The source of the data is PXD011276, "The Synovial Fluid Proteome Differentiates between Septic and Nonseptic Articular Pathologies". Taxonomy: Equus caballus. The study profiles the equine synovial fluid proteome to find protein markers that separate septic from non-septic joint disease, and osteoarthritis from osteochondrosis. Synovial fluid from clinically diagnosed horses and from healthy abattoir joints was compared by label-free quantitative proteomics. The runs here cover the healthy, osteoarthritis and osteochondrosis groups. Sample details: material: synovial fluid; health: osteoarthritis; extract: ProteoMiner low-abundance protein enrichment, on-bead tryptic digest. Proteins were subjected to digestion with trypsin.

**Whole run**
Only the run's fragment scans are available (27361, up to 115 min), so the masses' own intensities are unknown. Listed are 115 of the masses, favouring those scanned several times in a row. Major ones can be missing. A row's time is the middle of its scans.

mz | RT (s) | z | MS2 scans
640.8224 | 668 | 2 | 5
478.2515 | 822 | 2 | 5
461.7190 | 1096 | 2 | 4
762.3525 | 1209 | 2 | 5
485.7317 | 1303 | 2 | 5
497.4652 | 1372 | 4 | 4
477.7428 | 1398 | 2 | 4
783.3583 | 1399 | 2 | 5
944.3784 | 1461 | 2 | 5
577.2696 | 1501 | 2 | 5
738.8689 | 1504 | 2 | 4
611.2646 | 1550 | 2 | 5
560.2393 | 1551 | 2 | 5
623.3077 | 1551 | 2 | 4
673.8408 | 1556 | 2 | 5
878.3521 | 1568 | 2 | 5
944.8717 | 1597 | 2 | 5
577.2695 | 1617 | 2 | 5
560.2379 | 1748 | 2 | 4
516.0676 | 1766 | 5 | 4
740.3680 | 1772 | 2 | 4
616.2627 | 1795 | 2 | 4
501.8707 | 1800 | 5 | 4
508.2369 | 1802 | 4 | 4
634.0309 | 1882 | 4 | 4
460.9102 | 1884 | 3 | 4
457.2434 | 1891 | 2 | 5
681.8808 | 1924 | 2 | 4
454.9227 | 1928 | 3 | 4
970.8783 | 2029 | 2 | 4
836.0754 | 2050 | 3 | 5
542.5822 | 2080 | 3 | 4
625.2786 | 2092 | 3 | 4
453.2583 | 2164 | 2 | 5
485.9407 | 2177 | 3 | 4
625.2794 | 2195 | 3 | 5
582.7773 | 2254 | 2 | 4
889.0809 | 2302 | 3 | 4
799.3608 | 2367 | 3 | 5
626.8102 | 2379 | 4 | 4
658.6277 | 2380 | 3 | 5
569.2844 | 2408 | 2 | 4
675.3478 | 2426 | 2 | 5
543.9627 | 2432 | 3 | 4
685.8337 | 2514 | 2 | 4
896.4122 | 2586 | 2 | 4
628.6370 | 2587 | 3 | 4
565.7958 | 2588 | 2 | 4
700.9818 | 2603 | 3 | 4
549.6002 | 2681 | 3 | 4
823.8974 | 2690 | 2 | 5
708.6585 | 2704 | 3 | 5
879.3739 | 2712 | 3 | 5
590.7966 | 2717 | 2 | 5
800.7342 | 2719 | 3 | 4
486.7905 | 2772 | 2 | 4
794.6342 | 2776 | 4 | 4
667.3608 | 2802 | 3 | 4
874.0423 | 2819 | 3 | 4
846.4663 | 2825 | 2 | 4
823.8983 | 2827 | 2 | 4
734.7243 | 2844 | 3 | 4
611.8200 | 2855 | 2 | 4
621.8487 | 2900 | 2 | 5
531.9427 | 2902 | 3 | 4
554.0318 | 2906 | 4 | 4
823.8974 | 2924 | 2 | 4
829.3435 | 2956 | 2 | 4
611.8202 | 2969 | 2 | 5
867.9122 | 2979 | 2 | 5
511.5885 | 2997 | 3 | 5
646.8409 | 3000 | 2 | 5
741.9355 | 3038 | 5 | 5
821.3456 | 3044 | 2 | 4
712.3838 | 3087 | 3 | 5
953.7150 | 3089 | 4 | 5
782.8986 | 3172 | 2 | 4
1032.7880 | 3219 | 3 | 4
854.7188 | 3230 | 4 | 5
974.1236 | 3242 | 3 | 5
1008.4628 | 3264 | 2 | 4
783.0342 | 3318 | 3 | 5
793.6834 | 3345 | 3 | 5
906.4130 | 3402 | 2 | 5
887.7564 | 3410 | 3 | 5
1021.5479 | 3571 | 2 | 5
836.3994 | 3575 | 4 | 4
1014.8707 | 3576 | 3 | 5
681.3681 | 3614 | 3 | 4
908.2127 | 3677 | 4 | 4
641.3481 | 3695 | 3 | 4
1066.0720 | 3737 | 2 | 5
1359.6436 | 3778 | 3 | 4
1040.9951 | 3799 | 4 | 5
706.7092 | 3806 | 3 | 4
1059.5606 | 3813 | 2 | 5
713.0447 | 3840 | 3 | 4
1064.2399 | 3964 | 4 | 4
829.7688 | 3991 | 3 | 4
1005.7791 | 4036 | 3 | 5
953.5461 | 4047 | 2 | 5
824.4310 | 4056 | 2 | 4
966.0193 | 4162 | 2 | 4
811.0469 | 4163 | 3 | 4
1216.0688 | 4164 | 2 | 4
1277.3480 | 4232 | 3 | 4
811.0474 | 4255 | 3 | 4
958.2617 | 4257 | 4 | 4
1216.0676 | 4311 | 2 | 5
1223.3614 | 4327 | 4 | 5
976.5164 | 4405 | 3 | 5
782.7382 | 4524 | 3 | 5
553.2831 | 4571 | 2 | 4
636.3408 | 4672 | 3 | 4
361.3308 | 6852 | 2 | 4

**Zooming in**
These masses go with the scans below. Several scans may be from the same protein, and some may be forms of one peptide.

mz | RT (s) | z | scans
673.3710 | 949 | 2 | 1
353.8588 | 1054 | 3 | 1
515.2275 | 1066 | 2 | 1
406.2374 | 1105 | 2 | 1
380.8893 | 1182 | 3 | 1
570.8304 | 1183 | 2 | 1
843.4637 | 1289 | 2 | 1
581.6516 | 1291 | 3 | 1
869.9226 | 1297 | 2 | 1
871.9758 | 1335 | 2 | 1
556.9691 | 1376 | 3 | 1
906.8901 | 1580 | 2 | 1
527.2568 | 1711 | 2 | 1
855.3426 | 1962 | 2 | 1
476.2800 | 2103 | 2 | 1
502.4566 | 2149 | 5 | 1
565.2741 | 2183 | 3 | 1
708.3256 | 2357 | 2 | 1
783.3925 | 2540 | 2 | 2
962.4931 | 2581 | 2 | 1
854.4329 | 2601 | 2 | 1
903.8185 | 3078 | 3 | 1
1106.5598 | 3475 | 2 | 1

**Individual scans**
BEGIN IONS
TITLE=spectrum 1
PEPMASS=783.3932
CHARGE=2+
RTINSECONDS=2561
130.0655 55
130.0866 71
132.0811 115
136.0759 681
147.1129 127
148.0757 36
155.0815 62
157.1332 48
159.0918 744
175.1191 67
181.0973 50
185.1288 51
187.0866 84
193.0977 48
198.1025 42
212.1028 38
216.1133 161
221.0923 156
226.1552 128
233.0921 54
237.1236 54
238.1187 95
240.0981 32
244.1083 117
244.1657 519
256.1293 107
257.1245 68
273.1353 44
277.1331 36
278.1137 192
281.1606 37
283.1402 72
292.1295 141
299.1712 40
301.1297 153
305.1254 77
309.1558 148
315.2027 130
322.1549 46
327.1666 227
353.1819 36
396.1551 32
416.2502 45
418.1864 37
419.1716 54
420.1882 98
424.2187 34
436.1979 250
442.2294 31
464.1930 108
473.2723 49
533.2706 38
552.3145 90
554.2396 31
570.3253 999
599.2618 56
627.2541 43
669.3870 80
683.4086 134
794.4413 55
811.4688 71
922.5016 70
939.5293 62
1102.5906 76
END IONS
Proposed peptide: YGGWYQQIPGTAPK (confidence 99%)
From: a variant or close relative of Immmunoglobulin lambda light chain variable region (IGL, A0A0A1E470)
Fragment assignments: 130.0866: y1-NH3, 136.0759: imm Y, 147.1129: y1, 155.0815: int PG, 159.0918: imm W, 193.0977: a2, 216.1133: int GW-CO, 221.0923: b2, 226.1552: y2-H2O, 238.1187: int PGT-H2O, 244.1083: int GW, 244.1657: y2, 256.1293: int PGT, 257.1245: int QQ, 278.1137: b3, 292.1295: int YQ, 301.1297: int GGW, 315.2027: y3, 327.1666: int PGTA, 416.2502: y4, 420.1882: int YQQ, 424.2187: int PGTAP, 436.1979: a4, 464.1930: b4, 473.2723: y5, 533.2706: int YQQI, 552.3145: y6-H2O, 570.3253: y6, 599.2618: a5, 627.2541: b5, 683.4086: y7, 794.4413: y8-NH3, 811.4688: y8, 922.5016: y9-NH3, 939.5293: y9, 1102.5906: y10

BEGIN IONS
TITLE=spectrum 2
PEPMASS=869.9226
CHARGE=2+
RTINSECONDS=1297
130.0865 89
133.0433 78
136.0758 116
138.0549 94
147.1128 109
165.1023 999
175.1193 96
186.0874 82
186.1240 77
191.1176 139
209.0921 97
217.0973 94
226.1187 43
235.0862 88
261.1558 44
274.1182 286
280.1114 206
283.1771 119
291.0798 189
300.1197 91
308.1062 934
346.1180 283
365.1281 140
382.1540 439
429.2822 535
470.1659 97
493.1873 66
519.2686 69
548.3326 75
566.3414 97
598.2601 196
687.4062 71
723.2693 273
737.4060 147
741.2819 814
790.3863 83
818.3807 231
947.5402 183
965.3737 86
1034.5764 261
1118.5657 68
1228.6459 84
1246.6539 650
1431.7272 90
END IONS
Proposed peptide: FC(+57.02)GQPDSPLGNHPGKK (confidence 99%)
From: Complement C1r subcomponent (C1R, F6Z5L1)
Fragment assignments: 130.0865: y1-NH3, 133.0433: imm C(cam), 147.1128: y1, 280.1114: a2, 283.1771: int PGK, 300.1197: int PDS, 308.1062: b2, 346.1180: int C(+57.02)GQ, 365.1281: b3, 429.2822: y4, 493.1873: b4, 519.2686: int PLGNH, 566.3414: y5, 737.4060: y7, 947.5402: y9, 1034.5764: y10, 1228.6459: y12-H2O, 1246.6539: y12, 1431.7272: y14

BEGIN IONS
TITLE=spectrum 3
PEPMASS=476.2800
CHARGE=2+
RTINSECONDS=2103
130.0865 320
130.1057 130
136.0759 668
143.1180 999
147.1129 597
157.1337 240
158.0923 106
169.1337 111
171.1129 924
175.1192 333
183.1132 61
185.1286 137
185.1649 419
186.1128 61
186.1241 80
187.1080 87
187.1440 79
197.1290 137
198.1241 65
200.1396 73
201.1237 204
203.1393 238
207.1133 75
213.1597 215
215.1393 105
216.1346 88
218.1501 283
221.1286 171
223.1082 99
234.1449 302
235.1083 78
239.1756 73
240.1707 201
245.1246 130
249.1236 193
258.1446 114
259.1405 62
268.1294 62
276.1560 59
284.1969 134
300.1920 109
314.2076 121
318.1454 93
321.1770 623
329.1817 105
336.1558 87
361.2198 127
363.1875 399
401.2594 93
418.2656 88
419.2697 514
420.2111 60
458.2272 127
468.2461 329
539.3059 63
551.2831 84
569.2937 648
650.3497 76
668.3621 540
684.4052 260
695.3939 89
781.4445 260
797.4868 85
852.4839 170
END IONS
Proposed peptide: VAIVTFSSK (confidence 99%)
From: Sushi, von Willebrand factor type A, EGF and pentraxin domain-containing protein 1 (SVEP1, F6YUK8)
Fragment assignments: 130.0865: y1-NH3, 143.1180: a2, 147.1129: y1, 157.1337: int AI-CO, 171.1129: b2, 183.1132: int VT-H2O, 185.1286: int AI, 185.1649: int IV-CO, 201.1237: int VT, 207.1133: int FS-CO, 213.1597: int IV, 216.1346: y2-H2O, 221.1286: int TF-CO, 234.1449: y2, 235.1083: int FS, 249.1236: int TF, 284.1969: b3, 314.2076: int IVT, 318.1454: int TFS-H2O, 321.1770: y3, 336.1558: int TFS, 468.2461: y4, 551.2831: y5-H2O, 569.2937: y5, 650.3497: y6-H2O, 668.3621: y6, 781.4445: y7, 852.4839: y8

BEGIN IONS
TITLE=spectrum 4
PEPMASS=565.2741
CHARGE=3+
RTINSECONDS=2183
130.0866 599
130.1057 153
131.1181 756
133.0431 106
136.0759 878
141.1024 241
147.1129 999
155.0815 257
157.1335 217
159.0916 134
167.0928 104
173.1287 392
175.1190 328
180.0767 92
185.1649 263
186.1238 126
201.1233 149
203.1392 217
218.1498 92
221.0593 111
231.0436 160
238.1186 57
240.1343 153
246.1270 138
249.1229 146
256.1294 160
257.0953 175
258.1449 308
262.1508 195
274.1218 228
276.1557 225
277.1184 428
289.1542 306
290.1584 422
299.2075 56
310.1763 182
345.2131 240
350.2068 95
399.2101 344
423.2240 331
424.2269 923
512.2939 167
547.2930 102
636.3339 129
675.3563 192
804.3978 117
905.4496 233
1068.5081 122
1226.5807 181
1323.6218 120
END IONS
Proposed peptide: LC(+57.02)PPGTYTEYLHSR (confidence 99%)
From: Sushi, von Willebrand factor type A, EGF and pentraxin domain-containing protein 1 (SVEP1, F6YUK8)
Fragment assignments: 133.0431: imm C(cam), 136.0759: imm Y, 175.1190: y1, 238.1186: int PGT-H2O, 246.1270: a2, 256.1294: int PGT, 262.1508: y2, 274.1218: b2, 399.2101: y3, 512.2939: y4, 675.3563: y5, 804.3978: y6, 905.4496: y7, 1068.5081: y8, 1226.5807: y10, 1323.6218: y11

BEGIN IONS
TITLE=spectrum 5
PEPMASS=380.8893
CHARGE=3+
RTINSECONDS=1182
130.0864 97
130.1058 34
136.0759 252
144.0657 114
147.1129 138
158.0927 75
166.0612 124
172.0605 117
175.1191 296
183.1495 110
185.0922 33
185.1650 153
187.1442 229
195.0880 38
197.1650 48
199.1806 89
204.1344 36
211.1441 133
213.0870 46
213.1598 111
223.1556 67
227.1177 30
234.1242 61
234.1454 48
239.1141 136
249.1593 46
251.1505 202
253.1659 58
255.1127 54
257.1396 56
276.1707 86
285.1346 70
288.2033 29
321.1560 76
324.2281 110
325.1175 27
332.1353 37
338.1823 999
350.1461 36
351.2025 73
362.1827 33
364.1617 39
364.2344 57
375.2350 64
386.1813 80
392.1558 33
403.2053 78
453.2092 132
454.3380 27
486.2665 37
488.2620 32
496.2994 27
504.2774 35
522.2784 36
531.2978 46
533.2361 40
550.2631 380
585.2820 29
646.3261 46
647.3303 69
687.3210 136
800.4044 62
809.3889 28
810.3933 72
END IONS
Proposed peptide: KVIIHPDYR (confidence 99%)
From: Complement C1r subcomponent (C1R, F6Z5L1)
Fragment assignments: 136.0759: imm Y, 158.0927: y1-NH3, 175.1191: y1, 185.0922: int PD-CO, 185.1650: int VI-CO, 211.1441: b2-NH3, 213.0870: int PD, 213.1598: int VI, 223.1556: int IH-CO, 251.1505: int IH, 321.1560: y2-NH3, 324.2281: b3-NH3, 338.1823: y2, 350.1461: int HPD, 364.2344: int IIH, 453.2092: y3, 454.3380: b4, 533.2361: y4-NH3, 550.2631: y4, 687.3210: y5, 800.4044: y6

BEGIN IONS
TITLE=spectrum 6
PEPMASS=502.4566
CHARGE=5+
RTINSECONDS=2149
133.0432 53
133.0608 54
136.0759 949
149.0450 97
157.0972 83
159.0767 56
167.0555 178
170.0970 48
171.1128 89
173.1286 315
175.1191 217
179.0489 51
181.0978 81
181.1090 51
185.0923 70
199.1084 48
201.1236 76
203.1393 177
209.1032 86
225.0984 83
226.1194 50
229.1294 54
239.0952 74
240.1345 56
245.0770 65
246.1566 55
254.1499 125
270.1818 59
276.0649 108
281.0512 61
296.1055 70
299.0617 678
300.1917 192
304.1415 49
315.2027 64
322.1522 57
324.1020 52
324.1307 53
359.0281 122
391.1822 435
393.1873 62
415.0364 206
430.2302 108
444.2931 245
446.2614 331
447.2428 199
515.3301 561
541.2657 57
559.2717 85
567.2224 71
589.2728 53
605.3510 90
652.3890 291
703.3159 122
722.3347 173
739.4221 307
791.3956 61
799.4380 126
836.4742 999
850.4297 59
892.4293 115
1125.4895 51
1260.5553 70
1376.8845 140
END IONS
Proposed peptide: KSVDEYKDC(+57.02)YLASIPSHAVVAR (confidence 99%)
From: Serotransferrin (TF, P27425)
Fragment assignments: 133.0432: imm C(cam), 136.0759: imm Y, 157.0972: int PS-CO, 159.0767: int AS, 171.1128: int AV, 173.1286: int SI-CO, 175.1191: y1, 181.1090: int HA-CO, 185.0923: int PS, 199.1084: b2-NH3, 201.1236: int SI, 209.1032: int HA, 225.0984: int SH, 229.1294: y2-NH3, 245.0770: int DE, 246.1566: y2, 270.1818: int AVV, 276.0649: int DC(+57.02), 296.1055: int C(+57.02)Y-CO, 304.1415: int PSH-H2O, 315.2027: b3, 322.1522: int PSH, 324.1020: int C(+57.02)Y, 393.1873: int PSHA, 430.2302: b4, 444.2931: y4, 515.3301: y5, 541.2657: b5-H2O, 559.2717: b5, 567.2224: int YKDC(+57.02), 652.3890: y6, 722.3347: b6, 739.4221: y7, 836.4742: y8, 850.4297: b7, 1125.4895: b9

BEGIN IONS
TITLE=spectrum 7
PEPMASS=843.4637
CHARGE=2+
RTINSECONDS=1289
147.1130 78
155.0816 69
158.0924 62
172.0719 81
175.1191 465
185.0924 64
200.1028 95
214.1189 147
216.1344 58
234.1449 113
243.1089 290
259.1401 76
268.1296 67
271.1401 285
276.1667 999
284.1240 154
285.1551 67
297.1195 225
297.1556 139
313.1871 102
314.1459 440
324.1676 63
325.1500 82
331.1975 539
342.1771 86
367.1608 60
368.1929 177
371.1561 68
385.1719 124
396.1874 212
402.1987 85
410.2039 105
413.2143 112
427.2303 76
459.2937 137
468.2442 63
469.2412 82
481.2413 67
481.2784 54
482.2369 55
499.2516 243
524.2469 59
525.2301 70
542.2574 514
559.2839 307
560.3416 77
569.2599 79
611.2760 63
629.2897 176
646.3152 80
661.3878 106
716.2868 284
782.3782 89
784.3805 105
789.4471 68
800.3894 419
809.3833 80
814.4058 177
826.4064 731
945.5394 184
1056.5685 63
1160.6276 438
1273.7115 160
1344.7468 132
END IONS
Proposed peptide: VNGAAISQGVQTTKPSK (confidence 99%)
From: Immmunoglobulin lambda light chain variable region (IGL, A0A0A1E6F3)
Fragment assignments: 147.1130: y1, 200.1028: int GAA, 214.1189: b2, 216.1344: y2-H2O, 234.1449: y2, 243.1089: int NGA, 271.1401: b3, 285.1551: int QGV, 313.1871: y3-H2O, 314.1459: int NGAA, 324.1676: b4-H2O, 325.1500: b4-NH3, 331.1975: y3, 342.1771: b4, 396.1874: b5-NH3, 413.2143: b5, 459.2937: y4, 560.3416: y5, 661.3878: y6, 789.4471: y7, 945.5394: y9, 1056.5685: y10-NH3, 1160.6276: y11, 1273.7115: y12, 1344.7468: y13

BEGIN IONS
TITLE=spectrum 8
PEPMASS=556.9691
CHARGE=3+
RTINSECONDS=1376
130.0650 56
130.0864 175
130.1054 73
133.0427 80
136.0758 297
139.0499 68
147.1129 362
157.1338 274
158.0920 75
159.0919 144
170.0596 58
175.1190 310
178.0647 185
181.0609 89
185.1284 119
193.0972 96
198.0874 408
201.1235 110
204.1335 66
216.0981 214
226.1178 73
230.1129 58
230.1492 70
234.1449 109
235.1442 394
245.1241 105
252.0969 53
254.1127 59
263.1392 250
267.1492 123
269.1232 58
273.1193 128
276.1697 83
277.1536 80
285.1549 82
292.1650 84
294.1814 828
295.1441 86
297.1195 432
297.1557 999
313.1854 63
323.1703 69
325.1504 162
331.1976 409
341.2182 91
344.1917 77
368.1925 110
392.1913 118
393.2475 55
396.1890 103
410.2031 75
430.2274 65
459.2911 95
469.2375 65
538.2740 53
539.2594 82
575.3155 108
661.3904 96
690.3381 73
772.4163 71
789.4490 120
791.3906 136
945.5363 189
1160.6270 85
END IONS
Compared with scan 7, this peptide measures about 17.03 Da lighter. Recurring here: scan 7's y1, y2, y3, y4, y6, y7, y9 and y11. Shifted by that mass: that scan's b3 to 254.1127, b4 to 325.1504, b5 to 396.1890.
Proposed peptide: VN(-17.03)GAAISQGVQTTKPSK (confidence 70%)
From: Immmunoglobulin lambda light chain variable region (IGL, A0A0A1E6F3), if the peptide is right
Fragment assignments: 130.0864: y1-NH3, 147.1129: y1, 226.1178: a3, 230.1492: y4^2, 234.1449: y2, 254.1127: b3, 273.1193: int SQG, 285.1549: int QGV, 297.1195: int N(-17.03)GAA, 297.1557: a4, 313.1854: y3-H2O, 325.1504: b4, 331.1976: y3, 368.1925: a5, 396.1890: b5, 430.2274: int VQTT, 459.2911: y4, 661.3904: y6, 772.4163: y7-NH3, 789.4490: y7, 945.5363: y9, 1160.6270: y11

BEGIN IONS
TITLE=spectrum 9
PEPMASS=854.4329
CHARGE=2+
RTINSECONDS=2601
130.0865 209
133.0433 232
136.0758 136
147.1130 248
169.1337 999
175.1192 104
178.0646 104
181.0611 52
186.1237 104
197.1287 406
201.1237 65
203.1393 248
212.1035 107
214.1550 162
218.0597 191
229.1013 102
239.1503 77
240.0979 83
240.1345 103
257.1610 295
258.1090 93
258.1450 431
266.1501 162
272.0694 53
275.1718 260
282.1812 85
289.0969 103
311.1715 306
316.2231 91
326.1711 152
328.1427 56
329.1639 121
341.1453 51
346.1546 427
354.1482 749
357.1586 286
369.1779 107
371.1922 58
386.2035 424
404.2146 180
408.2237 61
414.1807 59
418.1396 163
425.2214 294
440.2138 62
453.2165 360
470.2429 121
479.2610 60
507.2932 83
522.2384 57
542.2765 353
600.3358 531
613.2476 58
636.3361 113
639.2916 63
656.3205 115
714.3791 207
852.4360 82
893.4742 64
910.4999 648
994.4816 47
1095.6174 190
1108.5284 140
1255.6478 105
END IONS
Proposed peptide: C(+39.99)LPVC(+57.02)GKPVNPVEQK (confidence 70%)
From: Complement C1r subcomponent (C1R, F6Z5L1), if the peptide is right
Fragment assignments: 130.0865: y1-NH3, 133.0433: imm C(cam), 147.1130: y1, 169.1337: int PV-CO, 186.1237: int GK, 197.1287: int PV, 212.1035: int NP, 218.0597: int C(+57.02)G, 229.1013: a2, 240.0979: int EQ-H2O, 257.1610: y2-H2O, 258.1090: int EQ, 258.1450: y2-NH3, 275.1718: y2, 311.1715: int PVN, 326.1711: int PVE, 346.1546: int C(+57.02)GK, 354.1482: b3, 357.1586: int PVC(+57.02), 386.2035: y3-H2O, 404.2146: y3, 408.2237: int PVNP, 414.1807: int PVC(+57.02)G, 425.2214: a4, 440.2138: int NPVE, 453.2165: b4, 470.2429: int LPVC(+57.02), 507.2932: int PVNPV, 542.2765: int PVC(+57.02)GK, 600.3358: y5, 613.2476: b5, 636.3361: int PVNPVE, 714.3791: y6, 893.4742: y8-NH3, 910.4999: y8, 994.4816: b9, 1095.6174: y10, 1108.5284: b10, 1255.6478: y11

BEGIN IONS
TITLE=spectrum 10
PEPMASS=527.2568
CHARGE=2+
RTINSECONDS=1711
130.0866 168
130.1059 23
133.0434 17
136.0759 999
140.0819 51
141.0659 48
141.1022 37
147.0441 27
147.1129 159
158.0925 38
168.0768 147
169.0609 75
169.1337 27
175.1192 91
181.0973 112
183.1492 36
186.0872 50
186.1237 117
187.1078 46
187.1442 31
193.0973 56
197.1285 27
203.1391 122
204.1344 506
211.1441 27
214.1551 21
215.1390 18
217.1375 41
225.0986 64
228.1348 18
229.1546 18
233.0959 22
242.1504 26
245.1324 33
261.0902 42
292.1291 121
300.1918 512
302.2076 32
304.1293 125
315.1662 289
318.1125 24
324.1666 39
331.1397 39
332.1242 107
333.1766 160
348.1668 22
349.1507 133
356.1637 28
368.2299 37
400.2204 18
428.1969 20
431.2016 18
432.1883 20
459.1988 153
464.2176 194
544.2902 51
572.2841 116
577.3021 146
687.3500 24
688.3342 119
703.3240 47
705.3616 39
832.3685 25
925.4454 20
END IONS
Proposed peptide: QGYQLMEGK (confidence 99%)
From: Complement C1r subcomponent (C1R, F6Z5L1)
Fragment assignments: 130.0866: y1-NH3, 136.0759: imm Y, 147.1129: y1, 158.0925: a2, 168.0768: b2-H2O, 169.0609: b2-NH3, 186.0872: b2, 186.1237: y2-H2O, 187.1078: y2-NH3, 204.1344: y2, 214.1551: int QL-CO, 217.1375: int LM-CO, 233.0959: int ME-CO, 242.1504: int QL, 245.1324: int LM, 261.0902: int ME, 292.1291: int YQ, 315.1662: y3-H2O, 318.1125: int MEG, 331.1397: b3-H2O, 332.1242: b3-NH3, 333.1766: y3, 349.1507: b3, 459.1988: b4-H2O, 464.2176: y4, 572.2841: b5-H2O, 577.3021: y5, 687.3500: y6-H2O, 688.3342: y6-NH3, 703.3240: b6-H2O, 705.3616: y6, 832.3685: b7-H2O, 925.4454: y8

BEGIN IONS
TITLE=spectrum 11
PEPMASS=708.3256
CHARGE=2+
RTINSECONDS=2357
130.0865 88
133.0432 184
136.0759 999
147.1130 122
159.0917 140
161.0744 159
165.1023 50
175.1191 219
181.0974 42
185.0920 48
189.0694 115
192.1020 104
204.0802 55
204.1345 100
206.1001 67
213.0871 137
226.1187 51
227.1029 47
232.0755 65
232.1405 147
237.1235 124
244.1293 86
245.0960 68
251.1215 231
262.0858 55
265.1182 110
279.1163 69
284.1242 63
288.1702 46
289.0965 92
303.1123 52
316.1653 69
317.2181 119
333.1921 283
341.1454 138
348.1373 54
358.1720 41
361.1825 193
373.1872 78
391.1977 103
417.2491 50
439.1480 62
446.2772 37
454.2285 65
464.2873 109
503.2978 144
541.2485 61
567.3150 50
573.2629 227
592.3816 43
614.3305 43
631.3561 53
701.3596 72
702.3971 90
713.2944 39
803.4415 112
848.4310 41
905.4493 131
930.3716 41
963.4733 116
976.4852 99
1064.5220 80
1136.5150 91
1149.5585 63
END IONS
Proposed peptide: GMYTC(+57.02)TAQGIWK (confidence 99%)
From: Complement C1r subcomponent (C1R, F6Z5L1)
Fragment assignments: 130.0865: y1-NH3, 133.0432: imm C(cam), 136.0759: imm Y, 147.1130: y1, 159.0917: imm W, 161.0744: a2, 189.0694: b2, 316.1653: y2-NH3, 333.1921: y2, 358.1720: int TAQG, 446.2772: y3, 503.2978: y4, 614.3305: y5-NH3, 631.3561: y5, 702.3971: y6, 803.4415: y7, 963.4733: y8, 1064.5220: y9

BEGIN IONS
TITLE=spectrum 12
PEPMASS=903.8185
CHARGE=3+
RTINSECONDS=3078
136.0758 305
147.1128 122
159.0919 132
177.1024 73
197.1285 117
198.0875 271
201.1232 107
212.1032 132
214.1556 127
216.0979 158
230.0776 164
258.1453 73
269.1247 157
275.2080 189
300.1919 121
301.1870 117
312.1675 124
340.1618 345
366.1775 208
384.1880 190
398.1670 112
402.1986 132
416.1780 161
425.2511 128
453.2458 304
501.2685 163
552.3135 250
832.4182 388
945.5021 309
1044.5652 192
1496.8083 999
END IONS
Proposed peptide: LSDGGVGLSVGSAIPGGGALVLGQEQDKK (confidence 90%)
From: Sushi, von Willebrand factor type A, EGF and pentraxin domain-containing protein 1 (SVEP1, F6YUK8)
Fragment assignments: 147.1128: y1, 198.0875: int GSA-H2O, 201.1232: b2, 212.1032: int PGG, 216.0979: int GSA, 230.0776: int DGG, 258.1453: int GLS, 269.1247: int PGGG, 275.2080: y2, 300.1919: int LSV, 340.1618: int PGGGA, 453.2458: int PGGGAL, 501.2685: y4-NH3, 832.4182: y7, 945.5021: y8, 1044.5652: y9, 1496.8083: y15

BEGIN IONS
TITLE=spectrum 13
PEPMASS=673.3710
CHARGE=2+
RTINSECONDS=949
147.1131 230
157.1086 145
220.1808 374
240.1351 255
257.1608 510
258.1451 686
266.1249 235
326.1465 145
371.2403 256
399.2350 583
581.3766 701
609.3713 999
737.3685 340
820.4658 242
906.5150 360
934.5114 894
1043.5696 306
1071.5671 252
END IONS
Proposed peptide: RIEPIPNNHQK (confidence 99%)
From: Immunoglobulin heavy constant mu (IGHM, A0A3Q2I9S7)
Fragment assignments: 147.1131: y1, 257.1608: y2-H2O, 258.1451: y2-NH3, 266.1249: int HQ, 326.1465: int PNN, 371.2403: a3, 399.2350: b3, 581.3766: a5, 609.3713: b5, 737.3685: y6, 820.4658: b7, 906.5150: a8, 934.5114: b8, 1043.5696: a9, 1071.5671: b9

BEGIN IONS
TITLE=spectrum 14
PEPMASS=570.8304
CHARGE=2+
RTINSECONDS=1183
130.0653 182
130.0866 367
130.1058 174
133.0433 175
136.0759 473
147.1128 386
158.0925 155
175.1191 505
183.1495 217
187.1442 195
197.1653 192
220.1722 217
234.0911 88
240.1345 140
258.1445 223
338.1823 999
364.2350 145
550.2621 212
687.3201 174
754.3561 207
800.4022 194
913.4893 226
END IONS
Same neutral mass as scan 5, in a different charge state and at about the same time. Recurring here: that scan's y1, y2, y4, y5 and y6.
Proposed peptide: KVIIHPDYR (confidence 99%)
From: Complement C1r subcomponent (C1R, F6Z5L1)
Fragment assignments: 136.0759: imm Y, 158.0925: y1-NH3, 175.1191: y1, 338.1823: y2, 364.2350: int IIH, 550.2621: y4, 687.3201: y5, 800.4022: y6, 913.4893: y7

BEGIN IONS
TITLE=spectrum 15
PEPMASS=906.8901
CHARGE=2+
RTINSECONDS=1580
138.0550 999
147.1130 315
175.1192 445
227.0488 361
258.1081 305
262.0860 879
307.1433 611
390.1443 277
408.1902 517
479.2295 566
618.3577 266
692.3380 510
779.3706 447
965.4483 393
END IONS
Proposed peptide: TC(+57.02)QENSQWSGGVATC(+57.02)K (confidence 99%)
From: Sushi, von Willebrand factor type A, EGF and pentraxin domain-containing protein 1 (SVEP1, F6YUK8)
Fragment assignments: 147.1130: y1, 258.1081: int QE, 262.0860: b2, 307.1433: y2, 390.1443: b3, 408.1902: y3, 479.2295: y4, 692.3380: y7, 779.3706: y8, 965.4483: y9

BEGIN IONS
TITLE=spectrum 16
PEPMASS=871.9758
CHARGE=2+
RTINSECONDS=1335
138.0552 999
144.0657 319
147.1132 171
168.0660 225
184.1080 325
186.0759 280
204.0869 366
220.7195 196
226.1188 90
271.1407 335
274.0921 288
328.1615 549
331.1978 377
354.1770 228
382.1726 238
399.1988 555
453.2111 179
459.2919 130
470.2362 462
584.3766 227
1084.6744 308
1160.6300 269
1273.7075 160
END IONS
Against scan 7, this peptide measures about 57.02 Da heavier. The peaks in common include scan 7's y1, y3, y4, y11 and y12. Shifted by that mass: scan 7's b2 to 271.1407, b3 to 328.1615, b4 to 399.1988, b5 to 470.2362.
Proposed peptide: (+57.02)-VNGAAISQGVQTTKPSK (confidence 75%)
From: Immmunoglobulin lambda light chain variable region (IGL, A0A0A1E6F3), if the peptide is right
Fragment assignments: 147.1132: y1, 271.1407: b2, 328.1615: b3, 331.1978: y3, 382.1726: b4-NH3, 399.1988: b4, 453.2111: b5-NH3, 459.2919: y4, 470.2362: b5, 1160.6300: y11, 1273.7075: y12

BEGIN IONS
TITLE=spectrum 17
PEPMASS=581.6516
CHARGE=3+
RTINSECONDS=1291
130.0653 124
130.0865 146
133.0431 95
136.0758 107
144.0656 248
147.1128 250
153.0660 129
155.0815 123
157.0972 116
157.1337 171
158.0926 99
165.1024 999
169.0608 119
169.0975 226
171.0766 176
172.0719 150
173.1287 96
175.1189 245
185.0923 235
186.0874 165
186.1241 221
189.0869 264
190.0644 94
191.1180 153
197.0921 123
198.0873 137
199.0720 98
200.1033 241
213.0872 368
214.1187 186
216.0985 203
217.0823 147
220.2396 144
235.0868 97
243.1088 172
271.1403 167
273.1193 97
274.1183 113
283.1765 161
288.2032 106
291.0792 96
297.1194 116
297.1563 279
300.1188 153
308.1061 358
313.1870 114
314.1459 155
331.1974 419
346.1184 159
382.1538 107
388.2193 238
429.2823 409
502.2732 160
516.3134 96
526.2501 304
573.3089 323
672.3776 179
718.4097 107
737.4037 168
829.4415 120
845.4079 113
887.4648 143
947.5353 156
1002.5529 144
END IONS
Proposed peptide: VNGAAISQGVQTTK(+57.02)PSK (confidence 40%)
From: Immmunoglobulin lambda light chain variable region (IGL, A0A0A1E6F3), if the peptide is right
Fragment assignments: 130.0865: y1-NH3, 147.1128: y1, 157.0972: y3-H2O^2, 186.1241: a2, 197.0921: b2-NH3, 214.1187: b2, 271.1403: b3, 313.1870: y3-H2O, 331.1974: y3, 516.3134: y4, 718.4097: y6, 829.4415: y7-NH3, 1002.5529: y9

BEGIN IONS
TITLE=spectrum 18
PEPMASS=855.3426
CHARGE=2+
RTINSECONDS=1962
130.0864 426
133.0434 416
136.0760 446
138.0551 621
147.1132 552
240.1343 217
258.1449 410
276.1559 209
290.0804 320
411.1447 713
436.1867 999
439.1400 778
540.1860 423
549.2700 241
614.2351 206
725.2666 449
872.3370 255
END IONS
Proposed peptide: C(+39.99)GTHTGQFEC(+57.02)IC(+57.02)EK (confidence 70%)
From: Sushi, von Willebrand factor type A, EGF and pentraxin domain-containing protein 1 (SVEP1, F6YUK8), if the peptide is right
Fragment assignments: 130.0864: y1-NH3, 133.0434: imm C(cam), 147.1132: y1, 258.1449: y2-H2O, 276.1559: y2, 290.0804: int EC(+57.02), 411.1447: a4, 436.1867: y3, 439.1400: b4, 540.1860: b5, 549.2700: y4, 725.2666: b7, 872.3370: b8

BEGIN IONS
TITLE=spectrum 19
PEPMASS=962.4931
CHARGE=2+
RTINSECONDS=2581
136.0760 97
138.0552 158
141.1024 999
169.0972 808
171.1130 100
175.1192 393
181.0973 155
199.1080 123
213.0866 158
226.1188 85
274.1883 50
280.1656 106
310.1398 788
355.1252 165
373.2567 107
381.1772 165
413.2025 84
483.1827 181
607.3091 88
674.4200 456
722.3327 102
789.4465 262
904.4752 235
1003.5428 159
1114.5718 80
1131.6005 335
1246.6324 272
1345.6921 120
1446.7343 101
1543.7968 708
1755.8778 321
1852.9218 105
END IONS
Proposed peptide: APGSAGHYELPWGIDVVR (confidence 45%)
From: Replication factor C subunit 2 (RFC2, A0A9L0TAB5), if the peptide is right
Fragment assignments: 136.0760: imm Y, 141.1024: a2, 169.0972: b2, 175.1192: y1, 226.1188: b3, 274.1883: y2, 373.2567: y3, 1755.8778: y16, 1852.9218: y17

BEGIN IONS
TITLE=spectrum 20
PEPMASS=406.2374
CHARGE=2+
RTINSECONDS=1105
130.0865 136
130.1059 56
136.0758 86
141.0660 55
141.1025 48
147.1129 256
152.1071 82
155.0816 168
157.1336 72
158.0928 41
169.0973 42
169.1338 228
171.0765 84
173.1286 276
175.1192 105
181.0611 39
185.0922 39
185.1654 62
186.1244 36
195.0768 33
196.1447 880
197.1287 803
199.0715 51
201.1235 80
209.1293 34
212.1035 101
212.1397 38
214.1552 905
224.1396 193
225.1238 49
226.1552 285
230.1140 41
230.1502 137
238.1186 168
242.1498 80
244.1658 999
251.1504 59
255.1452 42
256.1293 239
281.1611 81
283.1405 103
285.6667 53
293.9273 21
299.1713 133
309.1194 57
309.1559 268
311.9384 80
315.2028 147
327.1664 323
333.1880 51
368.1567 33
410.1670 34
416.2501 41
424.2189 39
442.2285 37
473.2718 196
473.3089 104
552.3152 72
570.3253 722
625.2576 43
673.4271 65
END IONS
Relative to scan 1, this peptide measures about 754.31 Da lighter. Recurring here: scan 1's y1, y2, y3, y4, y5 and y6.
Proposed peptide: QIPGTAPK (confidence 99%)
From: Immmunoglobulin lambda light chain variable region (IGL, A0A0A1E470)
Fragment assignments: 130.0865: y1-NH3, 147.1129: y1, 212.1035: int GTA-H2O, 214.1552: a2, 224.1396: b2-H2O, 225.1238: b2-NH3, 226.1552: y2-H2O, 230.1140: int GTA, 238.1186: int PGT-H2O, 242.1498: b2, 244.1658: y2, 256.1293: int PGT, 285.6667: y6^2, 315.2028: y3, 327.1664: int PGTA, 416.2501: y4, 424.2189: int PGTAP, 473.2718: y5, 552.3152: y6-H2O, 570.3253: y6

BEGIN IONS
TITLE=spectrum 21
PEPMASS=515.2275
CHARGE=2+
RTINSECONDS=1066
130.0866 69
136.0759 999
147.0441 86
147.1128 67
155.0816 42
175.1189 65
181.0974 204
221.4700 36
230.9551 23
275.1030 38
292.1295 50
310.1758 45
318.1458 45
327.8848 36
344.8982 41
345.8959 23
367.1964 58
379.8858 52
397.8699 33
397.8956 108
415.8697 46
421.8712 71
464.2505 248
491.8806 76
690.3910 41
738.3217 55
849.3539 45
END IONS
Proposed peptide: YQC(+57.02)NPGYK (confidence 99%)
From: Sushi, von Willebrand factor type A, EGF and pentraxin domain-containing protein 1 (SVEP1, F6YUK8)
Fragment assignments: 130.0866: y1-NH3, 136.0759: imm Y, 147.1128: y1, 155.0816: int PG, 275.1030: b2-NH3, 292.1295: b2, 310.1758: y2, 318.1458: int PGY, 367.1964: y3, 464.2505: y4, 738.3217: y6, 849.3539: y7-NH3

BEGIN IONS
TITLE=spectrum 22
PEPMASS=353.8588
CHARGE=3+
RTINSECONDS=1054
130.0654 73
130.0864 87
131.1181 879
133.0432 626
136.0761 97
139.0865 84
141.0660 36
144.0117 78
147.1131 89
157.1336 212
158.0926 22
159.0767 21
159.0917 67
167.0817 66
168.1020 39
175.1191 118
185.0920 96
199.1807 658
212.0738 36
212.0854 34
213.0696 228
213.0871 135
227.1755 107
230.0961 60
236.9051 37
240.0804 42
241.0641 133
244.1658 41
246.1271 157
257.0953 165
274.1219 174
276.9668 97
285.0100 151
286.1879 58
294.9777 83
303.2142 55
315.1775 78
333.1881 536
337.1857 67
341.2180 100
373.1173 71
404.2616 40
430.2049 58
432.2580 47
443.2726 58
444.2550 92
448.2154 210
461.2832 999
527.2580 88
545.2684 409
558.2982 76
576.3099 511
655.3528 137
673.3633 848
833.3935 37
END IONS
Proposed peptide: LLC(+57.02)PDGTRK (confidence 99%)
From: Serotransferrin (TF, P27425)
Fragment assignments: 130.0864: y1-NH3, 133.0432: imm C(cam), 141.0660: int GT-H2O, 147.1131: y1, 159.0767: int GT, 185.0920: int PD-CO, 199.1807: a2, 213.0871: int PD, 227.1755: b2, 246.1271: int LC(+57.02)-CO, 274.1219: int LC(+57.02), 286.1879: y2-NH3, 303.2142: y2, 315.1775: int GTR, 337.1857: y6^2, 373.1173: int C(+57.02)PD, 404.2616: y3, 430.2049: int DGTR, 443.2726: y4-H2O, 444.2550: y4-NH3, 461.2832: y4, 527.2580: int PDGTR, 558.2982: y5-H2O, 576.3099: y5, 655.3528: y6-H2O, 673.3633: y6, 833.3935: y7

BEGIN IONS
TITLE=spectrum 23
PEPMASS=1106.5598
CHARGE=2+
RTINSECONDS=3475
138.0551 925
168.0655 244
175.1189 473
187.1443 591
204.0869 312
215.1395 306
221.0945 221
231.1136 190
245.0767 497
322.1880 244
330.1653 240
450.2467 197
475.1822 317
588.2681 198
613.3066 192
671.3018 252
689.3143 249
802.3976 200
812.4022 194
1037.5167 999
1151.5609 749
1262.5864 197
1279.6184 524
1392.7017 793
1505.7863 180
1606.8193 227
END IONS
Proposed peptide: TLDEFTILQNPQAQYQFR (confidence 99%)
From: Complement C1r subcomponent (C1R, F6Z5L1)
Fragment assignments: 175.1189: y1, 187.1443: a2, 215.1395: b2, 245.0767: int DE, 322.1880: y2, 330.1653: b3, 450.2467: y3, 588.2681: b5-H2O, 613.3066: y4, 689.3143: b6-H2O, 802.3976: b7-H2O, 812.4022: y6, 1037.5167: y8, 1151.5609: y9, 1262.5864: y10-NH3, 1279.6184: y10, 1392.7017: y11, 1505.7863: y12, 1606.8193: y13

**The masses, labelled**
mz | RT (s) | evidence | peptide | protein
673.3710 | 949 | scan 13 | RIEPIPNNHQK | IGHM
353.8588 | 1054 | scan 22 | LLC(+57.02)PDGTRK | TF
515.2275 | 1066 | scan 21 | YQC(+57.02)NPGYK | SVEP1
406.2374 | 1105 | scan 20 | QIPGTAPK | IGL
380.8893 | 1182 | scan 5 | KVIIHPDYR | C1R
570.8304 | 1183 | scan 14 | KVIIHPDYR | C1R
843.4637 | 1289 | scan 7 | VNGAAISQGVQTTKPSK | IGL
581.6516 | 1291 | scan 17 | VNGAAISQGVQTTK(+57.02)PSK (only a guess) | IGL, if the peptide is right
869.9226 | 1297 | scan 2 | FC(+57.02)GQPDSPLGNHPGKK | C1R
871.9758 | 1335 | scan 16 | (+57.02)-VNGAAISQGVQTTKPSK (uncertain) | IGL, if the peptide is right
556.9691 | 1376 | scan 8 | VN(-17.03)GAAISQGVQTTKPSK (uncertain) | IGL, if the peptide is right
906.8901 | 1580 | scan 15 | TC(+57.02)QENSQWSGGVATC(+57.02)K | SVEP1
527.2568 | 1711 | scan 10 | QGYQLMEGK | C1R
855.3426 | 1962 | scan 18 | C(+39.99)GTHTGQFEC(+57.02)IC(+57.02)EK (uncertain) | SVEP1, if the peptide is right
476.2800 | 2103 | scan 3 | VAIVTFSSK | SVEP1
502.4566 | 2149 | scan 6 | KSVDEYKDC(+57.02)YLASIPSHAVVAR | TF
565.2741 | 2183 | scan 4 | LC(+57.02)PPGTYTEYLHSR | SVEP1
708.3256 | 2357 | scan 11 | GMYTC(+57.02)TAQGIWK | C1R
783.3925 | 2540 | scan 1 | YGGWYQQIPGTAPK | a variant or close relative of IGL
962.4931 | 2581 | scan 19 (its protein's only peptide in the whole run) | APGSAGHYELPWGIDVVR (only a guess) | RFC2, if the peptide is right (rests on one peptide)
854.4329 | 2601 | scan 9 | C(+39.99)LPVC(+57.02)GKPVNPVEQK (uncertain) | C1R, if the peptide is right
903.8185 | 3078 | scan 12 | LSDGGVGLSVGSAIPGGGALVLGQEQDKK | SVEP1
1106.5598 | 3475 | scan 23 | TLDEFTILQNPQAQYQFR | C1R

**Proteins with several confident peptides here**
- Scans 1 and 20: 2 peptides of Immmunoglobulin lambda light chain variable region (IGL, A0A0A1E470) or of its close relatives.
- Scans 2, 5, 10, 11, 14 and 23: 5 peptides of Complement C1r subcomponent (C1R, F6Z5L1). These scans cover residues 89-104, 315-332, 341-349, 426-437 and 540-548 of its 706 residues. Scan 9 may belong here too.
- Scans 3, 4, 12, 15 and 21: 5 peptides of Sushi, von Willebrand factor type A, EGF and pentraxin domain-containing protein 1 (SVEP1, F6YUK8). These scans cover residues 122-130, 1033-1046, 1531-1559, 2228-2235 and 3279-3294 of its 3570 residues. Scan 18 may belong here too.
- Scans 6 and 22: 2 peptides of Serotransferrin (TF, P27425). These scans cover residues 254-275 and 588-596 of its 706 residues.